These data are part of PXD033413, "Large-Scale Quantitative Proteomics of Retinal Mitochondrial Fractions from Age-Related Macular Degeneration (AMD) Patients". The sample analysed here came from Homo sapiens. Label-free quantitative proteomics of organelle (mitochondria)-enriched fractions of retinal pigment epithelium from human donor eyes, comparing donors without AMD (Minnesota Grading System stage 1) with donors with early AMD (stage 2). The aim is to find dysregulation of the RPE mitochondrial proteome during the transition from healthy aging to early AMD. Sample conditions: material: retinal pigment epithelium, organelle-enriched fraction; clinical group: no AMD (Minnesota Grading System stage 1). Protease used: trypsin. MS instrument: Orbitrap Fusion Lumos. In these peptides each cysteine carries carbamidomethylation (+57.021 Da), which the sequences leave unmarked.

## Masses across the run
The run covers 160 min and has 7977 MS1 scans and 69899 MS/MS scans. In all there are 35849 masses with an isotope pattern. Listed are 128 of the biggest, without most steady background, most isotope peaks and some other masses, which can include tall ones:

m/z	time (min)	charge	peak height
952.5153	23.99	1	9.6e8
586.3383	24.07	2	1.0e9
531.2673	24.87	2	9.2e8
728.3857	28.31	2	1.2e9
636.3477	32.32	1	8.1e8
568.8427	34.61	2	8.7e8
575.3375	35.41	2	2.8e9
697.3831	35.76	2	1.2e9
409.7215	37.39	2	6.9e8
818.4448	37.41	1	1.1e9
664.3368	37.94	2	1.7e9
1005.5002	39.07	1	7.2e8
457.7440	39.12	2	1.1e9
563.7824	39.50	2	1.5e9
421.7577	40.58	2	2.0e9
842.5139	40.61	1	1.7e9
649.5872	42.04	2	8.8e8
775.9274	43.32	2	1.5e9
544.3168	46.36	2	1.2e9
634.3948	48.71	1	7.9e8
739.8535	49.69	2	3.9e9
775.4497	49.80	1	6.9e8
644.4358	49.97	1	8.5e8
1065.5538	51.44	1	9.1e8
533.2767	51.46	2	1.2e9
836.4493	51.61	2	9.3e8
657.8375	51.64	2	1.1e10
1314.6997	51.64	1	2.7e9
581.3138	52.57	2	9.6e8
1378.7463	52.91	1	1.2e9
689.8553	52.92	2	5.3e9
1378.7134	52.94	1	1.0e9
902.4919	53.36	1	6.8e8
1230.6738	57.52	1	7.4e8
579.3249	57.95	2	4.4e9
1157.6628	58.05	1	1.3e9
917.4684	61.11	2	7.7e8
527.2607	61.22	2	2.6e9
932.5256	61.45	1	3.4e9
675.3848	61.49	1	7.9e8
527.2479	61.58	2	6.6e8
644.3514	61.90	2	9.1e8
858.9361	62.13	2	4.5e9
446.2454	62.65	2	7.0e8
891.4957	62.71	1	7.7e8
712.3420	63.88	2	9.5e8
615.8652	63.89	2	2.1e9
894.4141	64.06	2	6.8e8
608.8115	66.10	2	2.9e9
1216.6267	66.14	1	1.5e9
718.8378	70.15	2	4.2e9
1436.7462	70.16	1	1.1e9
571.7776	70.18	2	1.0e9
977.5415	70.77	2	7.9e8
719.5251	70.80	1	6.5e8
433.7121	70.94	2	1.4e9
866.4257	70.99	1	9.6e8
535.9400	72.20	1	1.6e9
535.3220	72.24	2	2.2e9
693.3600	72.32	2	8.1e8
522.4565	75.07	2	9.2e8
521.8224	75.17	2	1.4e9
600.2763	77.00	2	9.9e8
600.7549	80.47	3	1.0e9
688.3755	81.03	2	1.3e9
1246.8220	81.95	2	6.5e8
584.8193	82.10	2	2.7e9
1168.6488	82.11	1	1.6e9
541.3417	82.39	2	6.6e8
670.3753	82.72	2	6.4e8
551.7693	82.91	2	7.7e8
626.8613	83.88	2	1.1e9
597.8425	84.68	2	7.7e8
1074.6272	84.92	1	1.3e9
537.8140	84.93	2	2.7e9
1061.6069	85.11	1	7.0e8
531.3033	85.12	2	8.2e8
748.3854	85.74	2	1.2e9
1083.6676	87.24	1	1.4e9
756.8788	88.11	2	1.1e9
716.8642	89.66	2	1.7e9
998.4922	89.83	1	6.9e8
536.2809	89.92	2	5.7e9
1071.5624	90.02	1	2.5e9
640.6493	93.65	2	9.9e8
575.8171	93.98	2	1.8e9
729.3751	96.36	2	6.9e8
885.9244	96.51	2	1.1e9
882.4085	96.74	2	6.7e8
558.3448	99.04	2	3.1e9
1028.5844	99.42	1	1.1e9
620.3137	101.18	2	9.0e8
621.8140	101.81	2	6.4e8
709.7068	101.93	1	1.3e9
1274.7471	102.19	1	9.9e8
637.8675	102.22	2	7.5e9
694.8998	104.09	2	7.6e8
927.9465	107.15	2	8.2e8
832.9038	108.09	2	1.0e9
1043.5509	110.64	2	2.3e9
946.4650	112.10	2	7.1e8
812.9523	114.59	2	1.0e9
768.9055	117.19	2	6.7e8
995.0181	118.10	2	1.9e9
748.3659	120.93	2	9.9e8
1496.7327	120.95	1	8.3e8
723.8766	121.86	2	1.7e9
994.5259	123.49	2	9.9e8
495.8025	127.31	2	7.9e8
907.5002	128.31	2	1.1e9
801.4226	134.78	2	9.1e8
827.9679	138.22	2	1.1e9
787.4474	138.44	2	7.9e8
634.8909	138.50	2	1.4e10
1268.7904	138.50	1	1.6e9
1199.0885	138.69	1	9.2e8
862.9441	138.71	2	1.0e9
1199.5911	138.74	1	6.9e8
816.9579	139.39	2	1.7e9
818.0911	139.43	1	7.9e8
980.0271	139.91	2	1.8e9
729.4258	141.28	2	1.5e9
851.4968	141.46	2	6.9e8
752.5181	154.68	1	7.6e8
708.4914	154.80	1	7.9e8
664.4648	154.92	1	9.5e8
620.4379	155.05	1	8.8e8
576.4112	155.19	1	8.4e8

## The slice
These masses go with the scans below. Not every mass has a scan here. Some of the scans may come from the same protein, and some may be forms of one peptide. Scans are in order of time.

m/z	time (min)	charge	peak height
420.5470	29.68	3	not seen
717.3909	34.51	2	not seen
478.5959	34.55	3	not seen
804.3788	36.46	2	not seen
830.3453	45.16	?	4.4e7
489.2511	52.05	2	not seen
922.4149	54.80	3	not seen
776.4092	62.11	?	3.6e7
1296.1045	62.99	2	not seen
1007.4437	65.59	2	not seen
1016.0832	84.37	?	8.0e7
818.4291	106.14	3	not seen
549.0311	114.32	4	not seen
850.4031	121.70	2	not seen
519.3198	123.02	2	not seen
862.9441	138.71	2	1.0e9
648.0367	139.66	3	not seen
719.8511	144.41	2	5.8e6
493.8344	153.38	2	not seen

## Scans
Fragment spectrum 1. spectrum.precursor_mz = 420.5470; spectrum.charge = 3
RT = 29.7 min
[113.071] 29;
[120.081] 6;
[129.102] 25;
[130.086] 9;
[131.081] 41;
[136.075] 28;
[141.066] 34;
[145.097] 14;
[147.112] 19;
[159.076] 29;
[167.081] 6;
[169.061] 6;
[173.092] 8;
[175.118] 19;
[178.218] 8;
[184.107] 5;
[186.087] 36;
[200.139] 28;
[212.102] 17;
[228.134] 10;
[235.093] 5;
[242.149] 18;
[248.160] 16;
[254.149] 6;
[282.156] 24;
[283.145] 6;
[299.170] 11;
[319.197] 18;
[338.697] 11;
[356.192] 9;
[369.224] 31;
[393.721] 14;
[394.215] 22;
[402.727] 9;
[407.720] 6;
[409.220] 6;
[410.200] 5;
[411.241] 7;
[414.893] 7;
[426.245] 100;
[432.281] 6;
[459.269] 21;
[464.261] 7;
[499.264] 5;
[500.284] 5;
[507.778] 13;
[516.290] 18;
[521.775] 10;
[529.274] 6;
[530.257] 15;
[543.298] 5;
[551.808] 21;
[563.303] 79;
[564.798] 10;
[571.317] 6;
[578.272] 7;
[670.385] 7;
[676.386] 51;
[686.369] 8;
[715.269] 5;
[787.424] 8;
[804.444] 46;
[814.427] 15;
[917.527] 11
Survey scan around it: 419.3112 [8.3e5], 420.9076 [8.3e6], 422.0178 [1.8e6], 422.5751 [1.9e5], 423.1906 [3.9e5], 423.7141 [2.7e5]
Proposed peptide: MADKD(-18.01)GDLIATK
Confidence: very weak
Alternatives: MADKDGD(-18.01)LIATK (very weak)
The site of the modification is ambiguous.
Peaks accounted for (first sequence): 129.102 y1-H2O; 147.112 y1; 319.197 y3; 248.160 y2; 814.427 y8; 564.798 y11 2+; 130.086 y1-NH3; 407.720 y8 2+; 529.274 y10 2+; 432.281 y4; 715.269 b7

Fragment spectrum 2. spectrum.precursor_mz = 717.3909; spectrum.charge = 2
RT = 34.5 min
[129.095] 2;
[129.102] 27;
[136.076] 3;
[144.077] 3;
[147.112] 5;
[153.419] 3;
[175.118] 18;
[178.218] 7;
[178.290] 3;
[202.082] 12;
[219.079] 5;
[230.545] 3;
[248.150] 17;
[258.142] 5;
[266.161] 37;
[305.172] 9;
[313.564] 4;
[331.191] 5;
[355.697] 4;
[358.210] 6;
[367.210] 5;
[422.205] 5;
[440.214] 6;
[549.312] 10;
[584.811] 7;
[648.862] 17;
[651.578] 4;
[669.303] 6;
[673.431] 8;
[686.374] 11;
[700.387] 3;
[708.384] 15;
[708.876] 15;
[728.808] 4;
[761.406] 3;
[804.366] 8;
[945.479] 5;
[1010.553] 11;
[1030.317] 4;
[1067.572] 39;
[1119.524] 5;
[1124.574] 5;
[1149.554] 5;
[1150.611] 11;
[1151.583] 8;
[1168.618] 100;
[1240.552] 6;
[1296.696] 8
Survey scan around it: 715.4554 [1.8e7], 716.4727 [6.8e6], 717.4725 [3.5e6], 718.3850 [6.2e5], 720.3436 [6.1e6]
Proposed peptide: HKTGPNLHGLFGR
Confidence: very strong
Alternatives: -
Peaks accounted for: 1168.618 y11; 1067.572 y10; 266.161 b2; 175.118 y1; 248.150 b2-H2O; 648.862 y12 2+; 708.876 precursor-NH3 2+; 708.384 precursor-H2O 2+; 1150.611 y11-H2O; 686.374 y6; 1010.553 y9; 549.312 y5; 1151.583 y11-NH3; 584.811 y11 2+; 367.210 b3

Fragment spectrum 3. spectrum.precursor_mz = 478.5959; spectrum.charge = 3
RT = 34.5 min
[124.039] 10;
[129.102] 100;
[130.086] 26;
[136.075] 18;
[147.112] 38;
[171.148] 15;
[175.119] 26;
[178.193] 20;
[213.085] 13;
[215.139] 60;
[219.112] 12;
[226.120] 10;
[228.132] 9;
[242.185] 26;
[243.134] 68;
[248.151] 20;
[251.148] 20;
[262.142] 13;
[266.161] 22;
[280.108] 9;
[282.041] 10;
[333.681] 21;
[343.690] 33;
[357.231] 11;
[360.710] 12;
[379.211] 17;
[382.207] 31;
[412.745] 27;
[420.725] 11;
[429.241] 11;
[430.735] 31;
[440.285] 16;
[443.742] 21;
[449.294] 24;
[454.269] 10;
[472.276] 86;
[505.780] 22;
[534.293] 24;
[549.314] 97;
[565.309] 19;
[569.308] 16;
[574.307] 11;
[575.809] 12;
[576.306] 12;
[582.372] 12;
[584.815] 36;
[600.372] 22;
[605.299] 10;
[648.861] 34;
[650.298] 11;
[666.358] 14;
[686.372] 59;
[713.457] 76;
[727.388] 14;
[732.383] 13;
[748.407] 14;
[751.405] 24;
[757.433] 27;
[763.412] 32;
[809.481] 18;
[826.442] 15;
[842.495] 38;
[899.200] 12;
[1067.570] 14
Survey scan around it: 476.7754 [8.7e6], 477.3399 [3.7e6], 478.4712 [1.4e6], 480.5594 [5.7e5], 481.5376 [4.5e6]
Same neutral mass as scan 2, in a different charge state and at about the same time. Recurring here: that scan's b2, y1, y5, y6, y10, y11 2+ and y12 2+.
Proposed peptide: HKTGPNLHGLFGR
Confidence: very strong
Alternatives: -
Peaks accounted for: 549.314 y5; 686.372 y6; 584.815 y11 2+; 648.861 y12 2+; 343.690 y6 2+; 382.207 internal GPNL; 175.119 y1; 534.293 y10 2+; 505.780 y9 2+; 266.161 b2; 248.151 b2-H2O; 379.211 y3; 748.407 b7; 1067.570 y10; 576.306 y11-NH3 2+; 575.809 y11-H2O 2+

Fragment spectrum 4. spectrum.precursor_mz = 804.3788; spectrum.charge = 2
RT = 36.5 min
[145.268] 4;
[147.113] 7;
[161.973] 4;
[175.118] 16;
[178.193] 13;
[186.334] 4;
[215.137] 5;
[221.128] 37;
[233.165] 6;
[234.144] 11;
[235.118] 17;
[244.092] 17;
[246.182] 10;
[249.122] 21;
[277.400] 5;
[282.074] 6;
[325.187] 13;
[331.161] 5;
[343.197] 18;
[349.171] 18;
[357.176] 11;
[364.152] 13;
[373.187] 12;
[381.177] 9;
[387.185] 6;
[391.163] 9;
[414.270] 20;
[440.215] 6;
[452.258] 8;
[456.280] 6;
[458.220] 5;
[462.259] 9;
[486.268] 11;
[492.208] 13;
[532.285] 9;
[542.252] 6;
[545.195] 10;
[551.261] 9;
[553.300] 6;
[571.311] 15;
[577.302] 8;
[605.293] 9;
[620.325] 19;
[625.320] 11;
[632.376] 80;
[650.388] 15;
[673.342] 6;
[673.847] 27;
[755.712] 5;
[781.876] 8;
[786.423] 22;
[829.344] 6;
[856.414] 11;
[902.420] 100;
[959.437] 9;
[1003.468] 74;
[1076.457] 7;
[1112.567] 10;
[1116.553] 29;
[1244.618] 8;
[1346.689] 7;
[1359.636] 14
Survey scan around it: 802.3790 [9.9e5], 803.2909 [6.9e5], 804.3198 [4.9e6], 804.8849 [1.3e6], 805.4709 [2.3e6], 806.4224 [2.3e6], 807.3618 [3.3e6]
Proposed peptide: TFDQLTPEES(+27.99)KER
Confidence: moderate
Alternatives: TFDQLTPEESK(+27.99)ER (very weak)
The site of the modification is ambiguous.
Peaks accounted for (first sequence): 902.420 y7; 1003.468 y8; 221.128 a2; 1116.553 y9; 249.122 b2; 343.197 internal QLT; 175.118 y1; 1359.636 y11; 325.187 internal QLT-H2O; 492.208 b4; 364.152 b3; 357.176 internal DQL; 605.293 b5; 391.163 internal FDQ; 1244.618 y10

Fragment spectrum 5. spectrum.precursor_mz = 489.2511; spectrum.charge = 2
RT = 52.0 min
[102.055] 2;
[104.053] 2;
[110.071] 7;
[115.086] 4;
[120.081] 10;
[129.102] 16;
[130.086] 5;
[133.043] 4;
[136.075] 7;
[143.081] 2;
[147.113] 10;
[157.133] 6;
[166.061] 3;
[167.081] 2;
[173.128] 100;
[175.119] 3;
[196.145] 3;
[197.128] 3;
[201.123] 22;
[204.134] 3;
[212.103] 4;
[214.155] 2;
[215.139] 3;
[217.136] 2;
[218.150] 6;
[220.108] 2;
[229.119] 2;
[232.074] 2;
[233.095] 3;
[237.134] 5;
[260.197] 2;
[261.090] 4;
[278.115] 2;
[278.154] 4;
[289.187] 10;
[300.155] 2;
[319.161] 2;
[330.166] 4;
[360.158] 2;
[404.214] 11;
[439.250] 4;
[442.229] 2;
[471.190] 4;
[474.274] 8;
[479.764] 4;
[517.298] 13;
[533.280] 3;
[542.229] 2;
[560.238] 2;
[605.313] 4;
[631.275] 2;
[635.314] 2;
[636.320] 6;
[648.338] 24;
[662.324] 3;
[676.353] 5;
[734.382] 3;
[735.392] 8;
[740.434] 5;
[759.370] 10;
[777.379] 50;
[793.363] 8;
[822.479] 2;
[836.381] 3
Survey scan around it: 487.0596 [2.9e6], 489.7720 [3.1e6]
Proposed peptide: SLEMLDAAK
Confidence: very strong
Alternatives: -
Peaks accounted for: 173.128 a2; 777.379 y7; 648.338 y6; 201.123 b2; 129.102 y1-H2O; 517.298 y5; 404.214 y4; 289.187 y3; 147.113 y1; 759.370 y7-H2O; 218.150 y2; 130.086 y1-NH3; 330.166 b3; 261.090 internal EM; 115.086 internal AA-CO; 233.095 internal EM-CO; 300.155 internal LDA; 104.053 imm(M); 360.158 internal MLD; 102.055 imm(E); 229.119 internal LD; 143.081 internal AA

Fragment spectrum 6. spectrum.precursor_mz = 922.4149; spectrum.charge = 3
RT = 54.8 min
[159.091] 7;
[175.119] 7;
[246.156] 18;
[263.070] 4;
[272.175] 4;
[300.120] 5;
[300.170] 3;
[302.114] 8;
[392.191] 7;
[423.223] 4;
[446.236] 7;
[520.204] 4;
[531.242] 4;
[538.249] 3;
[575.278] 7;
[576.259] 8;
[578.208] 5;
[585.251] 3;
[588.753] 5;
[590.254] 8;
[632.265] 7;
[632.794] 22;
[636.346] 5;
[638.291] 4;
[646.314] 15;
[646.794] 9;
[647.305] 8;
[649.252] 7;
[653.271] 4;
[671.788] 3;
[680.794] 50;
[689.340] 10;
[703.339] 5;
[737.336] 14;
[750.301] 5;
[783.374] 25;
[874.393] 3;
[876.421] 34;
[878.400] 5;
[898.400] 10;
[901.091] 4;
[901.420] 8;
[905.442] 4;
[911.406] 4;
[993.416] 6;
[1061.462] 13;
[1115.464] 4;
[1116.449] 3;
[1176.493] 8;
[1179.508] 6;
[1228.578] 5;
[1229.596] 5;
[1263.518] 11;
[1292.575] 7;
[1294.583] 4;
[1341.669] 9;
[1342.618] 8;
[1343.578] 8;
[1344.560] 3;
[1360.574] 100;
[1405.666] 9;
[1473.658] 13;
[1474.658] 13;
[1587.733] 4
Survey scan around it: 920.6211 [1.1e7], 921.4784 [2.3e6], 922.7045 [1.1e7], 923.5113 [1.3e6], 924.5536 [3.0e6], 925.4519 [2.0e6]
Proposed peptide: M(+15.99)DKEETKDWILPSDYDHAEAEAR
Confidence: very strong
Alternatives: -
Peaks accounted for: 1360.574 y12; 680.794 y12 2+; 783.374 y7; 246.156 y2; 646.314 y6; 737.336 y13 2+; 1061.462 y9; 1474.658 y13 13C; 1473.658 y13; 1263.518 y11; 898.400 y8; 646.794 b10 2+; 1405.666 b11; 1341.669 b11-CH4SO; 590.254 b9 2+; 1176.493 y10; 302.114 internal DW; 392.191 y7 2+; 1292.575 b10; 446.236 y4; 175.119 y1; 575.278 y5; 649.252 b5; 159.091 imm(W); 632.265 y11 2+; 1179.508 b9; 993.416 b8; 1228.578 b10-CH4SO; 878.400 b7; 750.301 b6; 578.208 internal PSDYD; 300.120 internal PSD; 703.339 b11 2+; 588.753 y10 2+; 263.070 b2; 520.204 b4; 272.175 internal WI-CO; 531.242 y9 2+; 300.170 internal WI; 671.788 y12-H2O 2+; 585.251 b5-CH4SO

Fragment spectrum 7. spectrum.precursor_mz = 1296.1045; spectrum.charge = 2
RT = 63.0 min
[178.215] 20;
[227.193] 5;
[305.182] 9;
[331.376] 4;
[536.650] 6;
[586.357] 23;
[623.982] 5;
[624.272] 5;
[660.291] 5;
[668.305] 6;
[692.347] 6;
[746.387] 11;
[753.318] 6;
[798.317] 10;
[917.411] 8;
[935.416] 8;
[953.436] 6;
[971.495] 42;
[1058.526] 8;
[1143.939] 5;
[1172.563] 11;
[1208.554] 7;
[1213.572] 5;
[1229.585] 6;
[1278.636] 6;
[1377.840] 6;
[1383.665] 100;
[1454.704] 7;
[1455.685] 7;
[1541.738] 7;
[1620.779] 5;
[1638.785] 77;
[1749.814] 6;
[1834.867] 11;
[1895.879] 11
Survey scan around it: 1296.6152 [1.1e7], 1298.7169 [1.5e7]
Proposed peptide: SISSSSFGAEPSAPGGGGSPGACPALGTK
Confidence: strong
Alternatives: -
Peaks accounted for: 1383.665 y16; 1638.785 y19; 971.495 y10; 586.357 y6; 1895.879 y22; 1172.563 y13; 746.387 y7; 305.182 y3; 1058.526 y11; 935.416 b10-H2O; 1454.704 y17; 1208.554 b13; 1541.738 y18; 1749.814 y20-H2O; 692.347 y16 2+; 1229.585 y14; 953.436 b10; 1620.779 y19-H2O

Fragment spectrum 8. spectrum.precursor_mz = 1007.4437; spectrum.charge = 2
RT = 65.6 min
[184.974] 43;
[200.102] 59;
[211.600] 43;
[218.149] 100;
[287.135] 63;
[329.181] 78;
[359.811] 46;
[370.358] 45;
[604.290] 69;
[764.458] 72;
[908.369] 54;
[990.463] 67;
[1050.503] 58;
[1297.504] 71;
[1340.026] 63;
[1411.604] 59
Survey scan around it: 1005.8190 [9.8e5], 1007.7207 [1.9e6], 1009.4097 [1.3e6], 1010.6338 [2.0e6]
Proposed peptide: AQSFDYDHDAFLGAEEAK
Confidence: strong
Alternatives: -
Peaks accounted for: 218.149 y2; 329.181 y3-H2O; 1297.504 b11; 604.290 y6; 287.135 b3; 200.102 b2; 1050.503 y10

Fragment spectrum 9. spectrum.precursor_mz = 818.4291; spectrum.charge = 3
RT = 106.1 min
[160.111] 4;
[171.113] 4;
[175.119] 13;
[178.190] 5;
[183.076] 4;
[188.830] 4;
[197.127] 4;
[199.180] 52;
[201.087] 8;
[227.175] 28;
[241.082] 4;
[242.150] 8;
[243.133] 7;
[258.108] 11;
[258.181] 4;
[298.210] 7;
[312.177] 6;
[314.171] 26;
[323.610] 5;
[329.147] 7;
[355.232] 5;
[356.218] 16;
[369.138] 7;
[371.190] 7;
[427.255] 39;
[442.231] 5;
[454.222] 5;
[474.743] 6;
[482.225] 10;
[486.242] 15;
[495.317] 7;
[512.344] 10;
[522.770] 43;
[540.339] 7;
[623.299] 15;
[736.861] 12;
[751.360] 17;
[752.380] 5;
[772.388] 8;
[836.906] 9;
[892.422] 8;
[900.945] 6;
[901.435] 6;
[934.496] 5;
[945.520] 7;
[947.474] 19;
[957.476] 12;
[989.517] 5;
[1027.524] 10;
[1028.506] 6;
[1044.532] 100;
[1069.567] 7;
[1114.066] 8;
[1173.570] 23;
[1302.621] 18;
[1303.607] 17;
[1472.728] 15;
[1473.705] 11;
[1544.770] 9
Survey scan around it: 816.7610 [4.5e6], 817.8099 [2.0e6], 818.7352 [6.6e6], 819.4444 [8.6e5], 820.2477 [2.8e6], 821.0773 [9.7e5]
Proposed peptide: LLEALLQEAGLEEPPVQHSSHR
Confidence: very strong
Alternatives: -
Peaks accounted for: 1044.532 y9; 199.180 a2; 522.770 y9 2+; 427.255 b4; 227.175 b2; 314.171 internal LEA; 1173.570 y10; 947.474 y8; 1302.621 y11; 751.360 y6; 356.218 b3; 623.299 y5; 486.242 y4; 1472.728 y13; 175.119 y1; 957.476 y17 2+; 736.861 y13 2+; 258.108 internal QE; 512.344 a5; 836.906 y15 2+; 201.087 internal EA; 892.422 y16-NH3 2+; 1114.066 y20 2+; 242.150 internal LQ; 772.388 y14 2+; 298.210 internal ALL; 540.339 b5; 371.190 internal LQE; 243.133 internal LE; 329.147 internal QEA; 312.177 y2; 442.231 internal LQEA; 355.232 internal LLQ; 183.076 internal EA-H2O; 197.127 internal PV; 171.113 internal GL

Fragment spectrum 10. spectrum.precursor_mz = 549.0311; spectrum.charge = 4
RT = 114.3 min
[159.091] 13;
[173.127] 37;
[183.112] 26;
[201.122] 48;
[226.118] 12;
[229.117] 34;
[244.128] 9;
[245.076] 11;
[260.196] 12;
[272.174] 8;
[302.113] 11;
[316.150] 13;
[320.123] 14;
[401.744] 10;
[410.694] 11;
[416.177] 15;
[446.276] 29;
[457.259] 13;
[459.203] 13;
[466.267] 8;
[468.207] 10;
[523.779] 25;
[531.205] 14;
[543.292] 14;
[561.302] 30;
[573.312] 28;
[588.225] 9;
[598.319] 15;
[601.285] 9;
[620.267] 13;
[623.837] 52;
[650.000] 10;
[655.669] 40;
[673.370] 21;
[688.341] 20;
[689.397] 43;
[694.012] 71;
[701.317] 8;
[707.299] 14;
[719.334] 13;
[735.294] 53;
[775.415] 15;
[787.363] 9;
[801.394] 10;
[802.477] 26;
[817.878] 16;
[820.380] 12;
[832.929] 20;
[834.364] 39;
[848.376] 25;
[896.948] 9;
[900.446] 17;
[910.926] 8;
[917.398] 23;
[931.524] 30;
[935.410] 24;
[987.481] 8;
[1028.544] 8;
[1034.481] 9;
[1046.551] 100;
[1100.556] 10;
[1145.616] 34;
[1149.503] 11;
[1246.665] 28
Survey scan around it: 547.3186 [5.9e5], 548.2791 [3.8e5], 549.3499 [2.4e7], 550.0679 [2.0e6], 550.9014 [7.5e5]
Proposed peptide: IDGDKDGFVTVDELKDWIK
Confidence: very strong
Alternatives: -
Peaks accounted for: 1046.551 y8; 694.012 y18 3+; 623.837 y10 2+; 201.122 a2; 689.397 y5; 655.669 y17 3+; 229.117 b2; 1145.616 y9; 561.302 y4; 931.524 y7; 446.276 y3; 1246.665 y10; 573.312 y9 2+; 802.477 y6; 848.376 b8; 523.779 y8 2+; 673.370 y11 2+; 832.929 y14 2+; 598.319 y15 3+; 775.415 y13 2+; 416.177 b8-NH3 2+; 320.123 internal DGF; 543.292 y4-H2O; 159.091 imm(W); 316.150 internal TVD; 457.259 y7-H2O 2+; 820.380 a8; 260.196 y2; 245.076 internal DE; 302.113 internal DW; 401.744 y6 2+; 244.128 internal DK; 466.267 y7 2+; 1028.544 y8-H2O

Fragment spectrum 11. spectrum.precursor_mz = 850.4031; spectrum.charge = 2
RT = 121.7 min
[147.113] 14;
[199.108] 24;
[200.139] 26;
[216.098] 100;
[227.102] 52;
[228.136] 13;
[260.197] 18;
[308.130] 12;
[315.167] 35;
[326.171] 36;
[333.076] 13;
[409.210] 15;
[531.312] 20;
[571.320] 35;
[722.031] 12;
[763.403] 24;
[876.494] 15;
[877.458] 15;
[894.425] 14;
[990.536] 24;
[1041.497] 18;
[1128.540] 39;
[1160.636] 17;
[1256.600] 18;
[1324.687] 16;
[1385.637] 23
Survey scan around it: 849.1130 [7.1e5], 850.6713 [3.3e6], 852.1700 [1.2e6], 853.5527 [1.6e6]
Proposed peptide: TNVEQSFMTMAAEIK
Confidence: very strong
Alternatives: -
Peaks accounted for: 216.098 b2; 1128.540 y10; 315.167 b3; 763.403 y7; 1385.637 y12; 531.312 y5; 1041.497 y9; 260.197 y2; 1256.600 y11; 147.113 y1

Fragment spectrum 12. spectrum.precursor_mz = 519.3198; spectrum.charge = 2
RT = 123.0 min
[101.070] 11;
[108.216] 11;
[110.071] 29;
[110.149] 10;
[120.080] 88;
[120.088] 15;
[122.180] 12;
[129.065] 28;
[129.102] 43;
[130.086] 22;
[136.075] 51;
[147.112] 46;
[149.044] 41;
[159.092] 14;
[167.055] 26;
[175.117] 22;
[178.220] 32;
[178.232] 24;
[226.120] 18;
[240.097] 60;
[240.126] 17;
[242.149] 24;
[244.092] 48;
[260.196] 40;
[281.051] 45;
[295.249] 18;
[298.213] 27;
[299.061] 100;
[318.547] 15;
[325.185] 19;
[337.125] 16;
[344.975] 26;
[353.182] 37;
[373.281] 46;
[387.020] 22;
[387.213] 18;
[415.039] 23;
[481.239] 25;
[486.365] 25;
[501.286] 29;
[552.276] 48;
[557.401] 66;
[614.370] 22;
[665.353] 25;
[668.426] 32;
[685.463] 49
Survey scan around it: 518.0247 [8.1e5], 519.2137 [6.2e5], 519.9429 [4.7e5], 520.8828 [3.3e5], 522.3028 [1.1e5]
Proposed peptide: (-17.03)-QQLQALLLK
Confidence: very strong
Alternatives: -
Peaks accounted for: 557.401 y5; 240.097 b2; 685.463 y6; 552.276 b5; 147.112 y1; 373.281 y3; 129.102 y1-H2O; 260.196 y2; 353.182 b3; 668.426 y6-NH3; 298.213 internal ALL; 486.365 y4; 481.239 b4; 665.353 b6; 130.086 y1-NH3; 325.185 a3; 101.070 imm(Q)

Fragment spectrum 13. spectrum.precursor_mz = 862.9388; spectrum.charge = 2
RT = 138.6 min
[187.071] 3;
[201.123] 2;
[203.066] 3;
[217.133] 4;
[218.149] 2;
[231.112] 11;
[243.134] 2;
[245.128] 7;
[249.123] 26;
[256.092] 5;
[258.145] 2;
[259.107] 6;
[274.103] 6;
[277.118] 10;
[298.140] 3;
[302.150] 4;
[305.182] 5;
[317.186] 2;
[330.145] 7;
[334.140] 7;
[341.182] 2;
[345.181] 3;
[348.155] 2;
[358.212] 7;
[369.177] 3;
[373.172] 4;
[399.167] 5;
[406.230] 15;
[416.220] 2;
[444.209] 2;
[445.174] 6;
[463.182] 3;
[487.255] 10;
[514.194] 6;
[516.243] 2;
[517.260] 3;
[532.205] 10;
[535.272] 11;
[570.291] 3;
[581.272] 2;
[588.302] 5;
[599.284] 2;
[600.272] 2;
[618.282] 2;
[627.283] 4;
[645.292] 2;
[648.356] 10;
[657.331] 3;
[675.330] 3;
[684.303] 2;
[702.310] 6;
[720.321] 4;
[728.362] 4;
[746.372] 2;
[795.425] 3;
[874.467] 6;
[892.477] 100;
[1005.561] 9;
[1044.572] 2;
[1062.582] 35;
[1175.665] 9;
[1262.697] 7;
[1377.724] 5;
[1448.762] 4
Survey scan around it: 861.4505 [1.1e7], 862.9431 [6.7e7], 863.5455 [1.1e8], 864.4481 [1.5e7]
Proposed peptide: EFADSLGIPFLETSAK
Confidence: very strong
Alternatives: -
Peaks accounted for: 892.477 y8; 1062.582 y10; 249.123 a2; 406.230 y4; 535.272 y5; 487.255 internal PFLE; 277.118 b2; 532.205 b5-H2O; 648.356 y6; 1005.561 y9; 1175.665 y11; 1262.697 y12; 245.128 internal PF; 358.212 internal IPF; 334.140 internal FAD; 330.145 b3-H2O; 874.467 y8-H2O; 259.107 b2-H2O; 274.103 internal ADS; 702.310 b7-H2O; 445.174 b4-H2O; 256.092 internal ADS-H2O; 1377.724 y13; 588.302 internal PFLET; 305.182 y3; 1448.762 y14; 217.133 internal PF-CO; 373.172 internal DSLG; 720.321 b7; 795.425 y7; 203.066 internal DS; 675.330 internal PFLETS; 517.260 y5-H2O; 463.182 b4; 187.071 internal AD; 258.145 internal SLG; 243.134 internal LE; 201.123 y2-NH3; 218.149 y2; 645.292 b6-H2O; 348.155 b3; 1044.572 y10-H2O

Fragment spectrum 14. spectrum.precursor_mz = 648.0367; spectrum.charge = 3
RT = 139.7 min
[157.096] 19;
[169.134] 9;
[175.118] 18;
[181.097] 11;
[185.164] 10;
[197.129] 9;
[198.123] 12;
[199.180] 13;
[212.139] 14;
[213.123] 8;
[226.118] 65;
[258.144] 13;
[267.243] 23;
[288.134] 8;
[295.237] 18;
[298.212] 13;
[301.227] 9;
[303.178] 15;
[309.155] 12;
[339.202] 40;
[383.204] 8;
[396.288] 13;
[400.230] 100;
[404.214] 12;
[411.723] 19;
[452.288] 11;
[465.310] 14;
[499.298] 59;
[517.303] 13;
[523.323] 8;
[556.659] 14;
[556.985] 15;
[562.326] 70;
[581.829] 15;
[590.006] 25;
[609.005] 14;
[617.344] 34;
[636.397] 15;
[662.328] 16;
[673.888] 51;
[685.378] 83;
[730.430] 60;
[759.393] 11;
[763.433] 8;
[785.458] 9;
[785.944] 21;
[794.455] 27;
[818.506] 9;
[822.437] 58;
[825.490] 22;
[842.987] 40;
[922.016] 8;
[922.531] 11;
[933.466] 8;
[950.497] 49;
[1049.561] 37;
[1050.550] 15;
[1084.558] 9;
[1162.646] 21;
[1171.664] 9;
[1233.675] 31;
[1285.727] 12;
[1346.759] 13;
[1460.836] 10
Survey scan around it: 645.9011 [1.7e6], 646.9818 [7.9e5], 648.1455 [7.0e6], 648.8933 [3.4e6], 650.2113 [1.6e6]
Proposed peptide: VGTPQLLALVQHWVPGAR
Confidence: very strong
Alternatives: -
Peaks accounted for: 400.230 y4; 685.378 y6; 562.326 y15 3+; 226.118 internal PQ; 730.430 y13 2+; 499.298 y5; 822.437 y7; 673.888 y12 2+; 950.497 y8; 842.987 y15 2+; 339.202 internal PQL; 1049.561 y9; 617.344 y11 2+; 1233.675 y11; 794.455 y14 2+; 1162.646 y10; 785.944 y14-NH3 2+; 157.096 b2; 411.723 y7 2+; 175.118 y1; 581.829 y10 2+; 303.178 y3; 258.144 b3; 298.212 internal LLA; 1346.759 y12; 198.123 internal PQ-CO; 452.288 internal PQLL; 169.134 internal VP-CO; 197.129 internal VP; 922.016 y17 2+; 933.466 y8-NH3; 383.204 y4-NH3; 763.433 b8-NH3; 523.323 internal PQLLA

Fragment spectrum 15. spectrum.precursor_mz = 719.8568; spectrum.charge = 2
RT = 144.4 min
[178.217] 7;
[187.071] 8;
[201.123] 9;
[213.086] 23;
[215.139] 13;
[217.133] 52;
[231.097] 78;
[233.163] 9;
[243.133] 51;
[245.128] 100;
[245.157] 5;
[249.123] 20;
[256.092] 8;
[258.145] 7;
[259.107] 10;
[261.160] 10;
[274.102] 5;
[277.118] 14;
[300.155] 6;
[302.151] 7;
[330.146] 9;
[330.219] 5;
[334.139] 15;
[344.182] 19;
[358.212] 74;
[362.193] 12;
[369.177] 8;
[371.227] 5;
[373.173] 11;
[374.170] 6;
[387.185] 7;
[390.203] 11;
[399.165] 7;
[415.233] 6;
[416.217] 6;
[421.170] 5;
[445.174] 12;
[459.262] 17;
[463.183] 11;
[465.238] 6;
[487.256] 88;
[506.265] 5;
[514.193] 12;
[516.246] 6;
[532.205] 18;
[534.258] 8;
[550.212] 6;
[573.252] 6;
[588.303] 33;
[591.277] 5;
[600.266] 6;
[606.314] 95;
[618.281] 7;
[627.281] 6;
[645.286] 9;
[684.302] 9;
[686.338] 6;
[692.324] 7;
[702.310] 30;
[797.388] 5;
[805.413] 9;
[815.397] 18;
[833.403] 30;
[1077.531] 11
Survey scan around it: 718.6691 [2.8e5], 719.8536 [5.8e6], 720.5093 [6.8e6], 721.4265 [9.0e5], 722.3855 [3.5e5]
Relative to scan 13, this peptide measures about 286.16 Da lighter. The peaks in common include scan 13's b2 and b4. Moved by the same mass: that scan's y6 to 362.193 (y3 here), y8 to 606.314 (y5 here).
Proposed peptide: EFADSLGIPFLET
Confidence: strong
Alternatives: -
Peaks accounted for: 606.314 y5; 487.256 internal PFLE; 231.097 y2-H2O; 358.212 internal IPF; 588.303 y5-H2O; 702.310 b7-H2O; 833.403 b8; 249.123 a2; 344.182 y3-H2O; 815.397 b8-H2O; 532.205 b5-H2O; 334.139 internal FAD; 277.118 b2; 445.174 b4-H2O; 362.193 y3; 373.173 internal DSLG; 1077.531 b10; 390.203 internal FLE; 463.183 b4; 259.107 b2-H2O; 805.413 a8; 645.286 b6-H2O; 330.146 b3-H2O; 256.092 internal ADS-H2O; 387.185 internal ADSL; 258.145 internal SLG; 415.233 internal GIPF; 550.212 b5; 371.227 internal SLGI; 274.102 internal ADS; 421.170 internal FADS

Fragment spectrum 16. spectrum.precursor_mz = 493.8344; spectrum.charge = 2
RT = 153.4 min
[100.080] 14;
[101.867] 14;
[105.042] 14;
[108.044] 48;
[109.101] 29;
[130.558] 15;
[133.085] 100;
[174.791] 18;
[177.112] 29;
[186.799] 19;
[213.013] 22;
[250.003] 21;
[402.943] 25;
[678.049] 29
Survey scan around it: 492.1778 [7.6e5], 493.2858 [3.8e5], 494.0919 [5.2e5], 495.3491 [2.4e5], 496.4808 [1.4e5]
Proposed peptide: no confident match

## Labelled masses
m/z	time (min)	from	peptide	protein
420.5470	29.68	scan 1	MADKD(-18.01)GDLIATK (only a guess)	CALU, if the peptide is right
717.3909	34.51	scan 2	HKTGPNLHGLFGR	CYCS
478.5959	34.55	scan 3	HKTGPNLHGLFGR	CYCS
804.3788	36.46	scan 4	TFDQLTPEES(+27.99)KER (site uncertain)	CALU
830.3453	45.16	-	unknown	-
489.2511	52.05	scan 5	SLEMLDAAK	FAM162A
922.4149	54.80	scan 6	M(+15.99)DKEETKDWILPSDYDHAEAEAR	CALU
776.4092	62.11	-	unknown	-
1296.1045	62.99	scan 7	SISSSSFGAEPSAPGGGGSPGACPALGTK	RTN3
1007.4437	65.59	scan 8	AQSFDYDHDAFLGAEEAK	CALU
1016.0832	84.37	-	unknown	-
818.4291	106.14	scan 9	LLEALLQEAGLEEPPVQHSSHR	ABCA7
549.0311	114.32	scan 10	IDGDKDGFVTVDELKDWIK	CALU
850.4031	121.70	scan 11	TNVEQSFMTMAAEIK	RAB1A
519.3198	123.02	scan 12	(-17.03)-QQLQALLLK	ABCA7
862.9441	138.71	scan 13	EFADSLGIPFLETSAK	RAB1A (or a close relative)
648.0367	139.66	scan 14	VGTPQLLALVQHWVPGAR	ABCA7
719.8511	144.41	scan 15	EFADSLGIPFLET	RAB1A (or a close relative)
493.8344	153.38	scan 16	unknown	-

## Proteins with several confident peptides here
- Scans 4, 6, 8 and 10: 4 peptides of Calumenin (CALU, O43852). These scans cover residues 42-72, 80-98 and 249-271 of its 315 residues. Scan 1 may belong here too.
- Scans 9, 12 and 14: 3 peptides of Phospholipid-transporting ATPase ABCA7 (ABCA7, Q8IZY2). These scans cover residues 1073-1090, 1219-1227 and 1296-1317 of its 2146 residues.
- Scans 11, 13 and 15: 3 peptides of Ras-related protein Rab-1A (RAB1A, P62820). These scans cover residues 141-156 and 159-173 of its 205 residues. 2 of the peptides could also come from a close relative.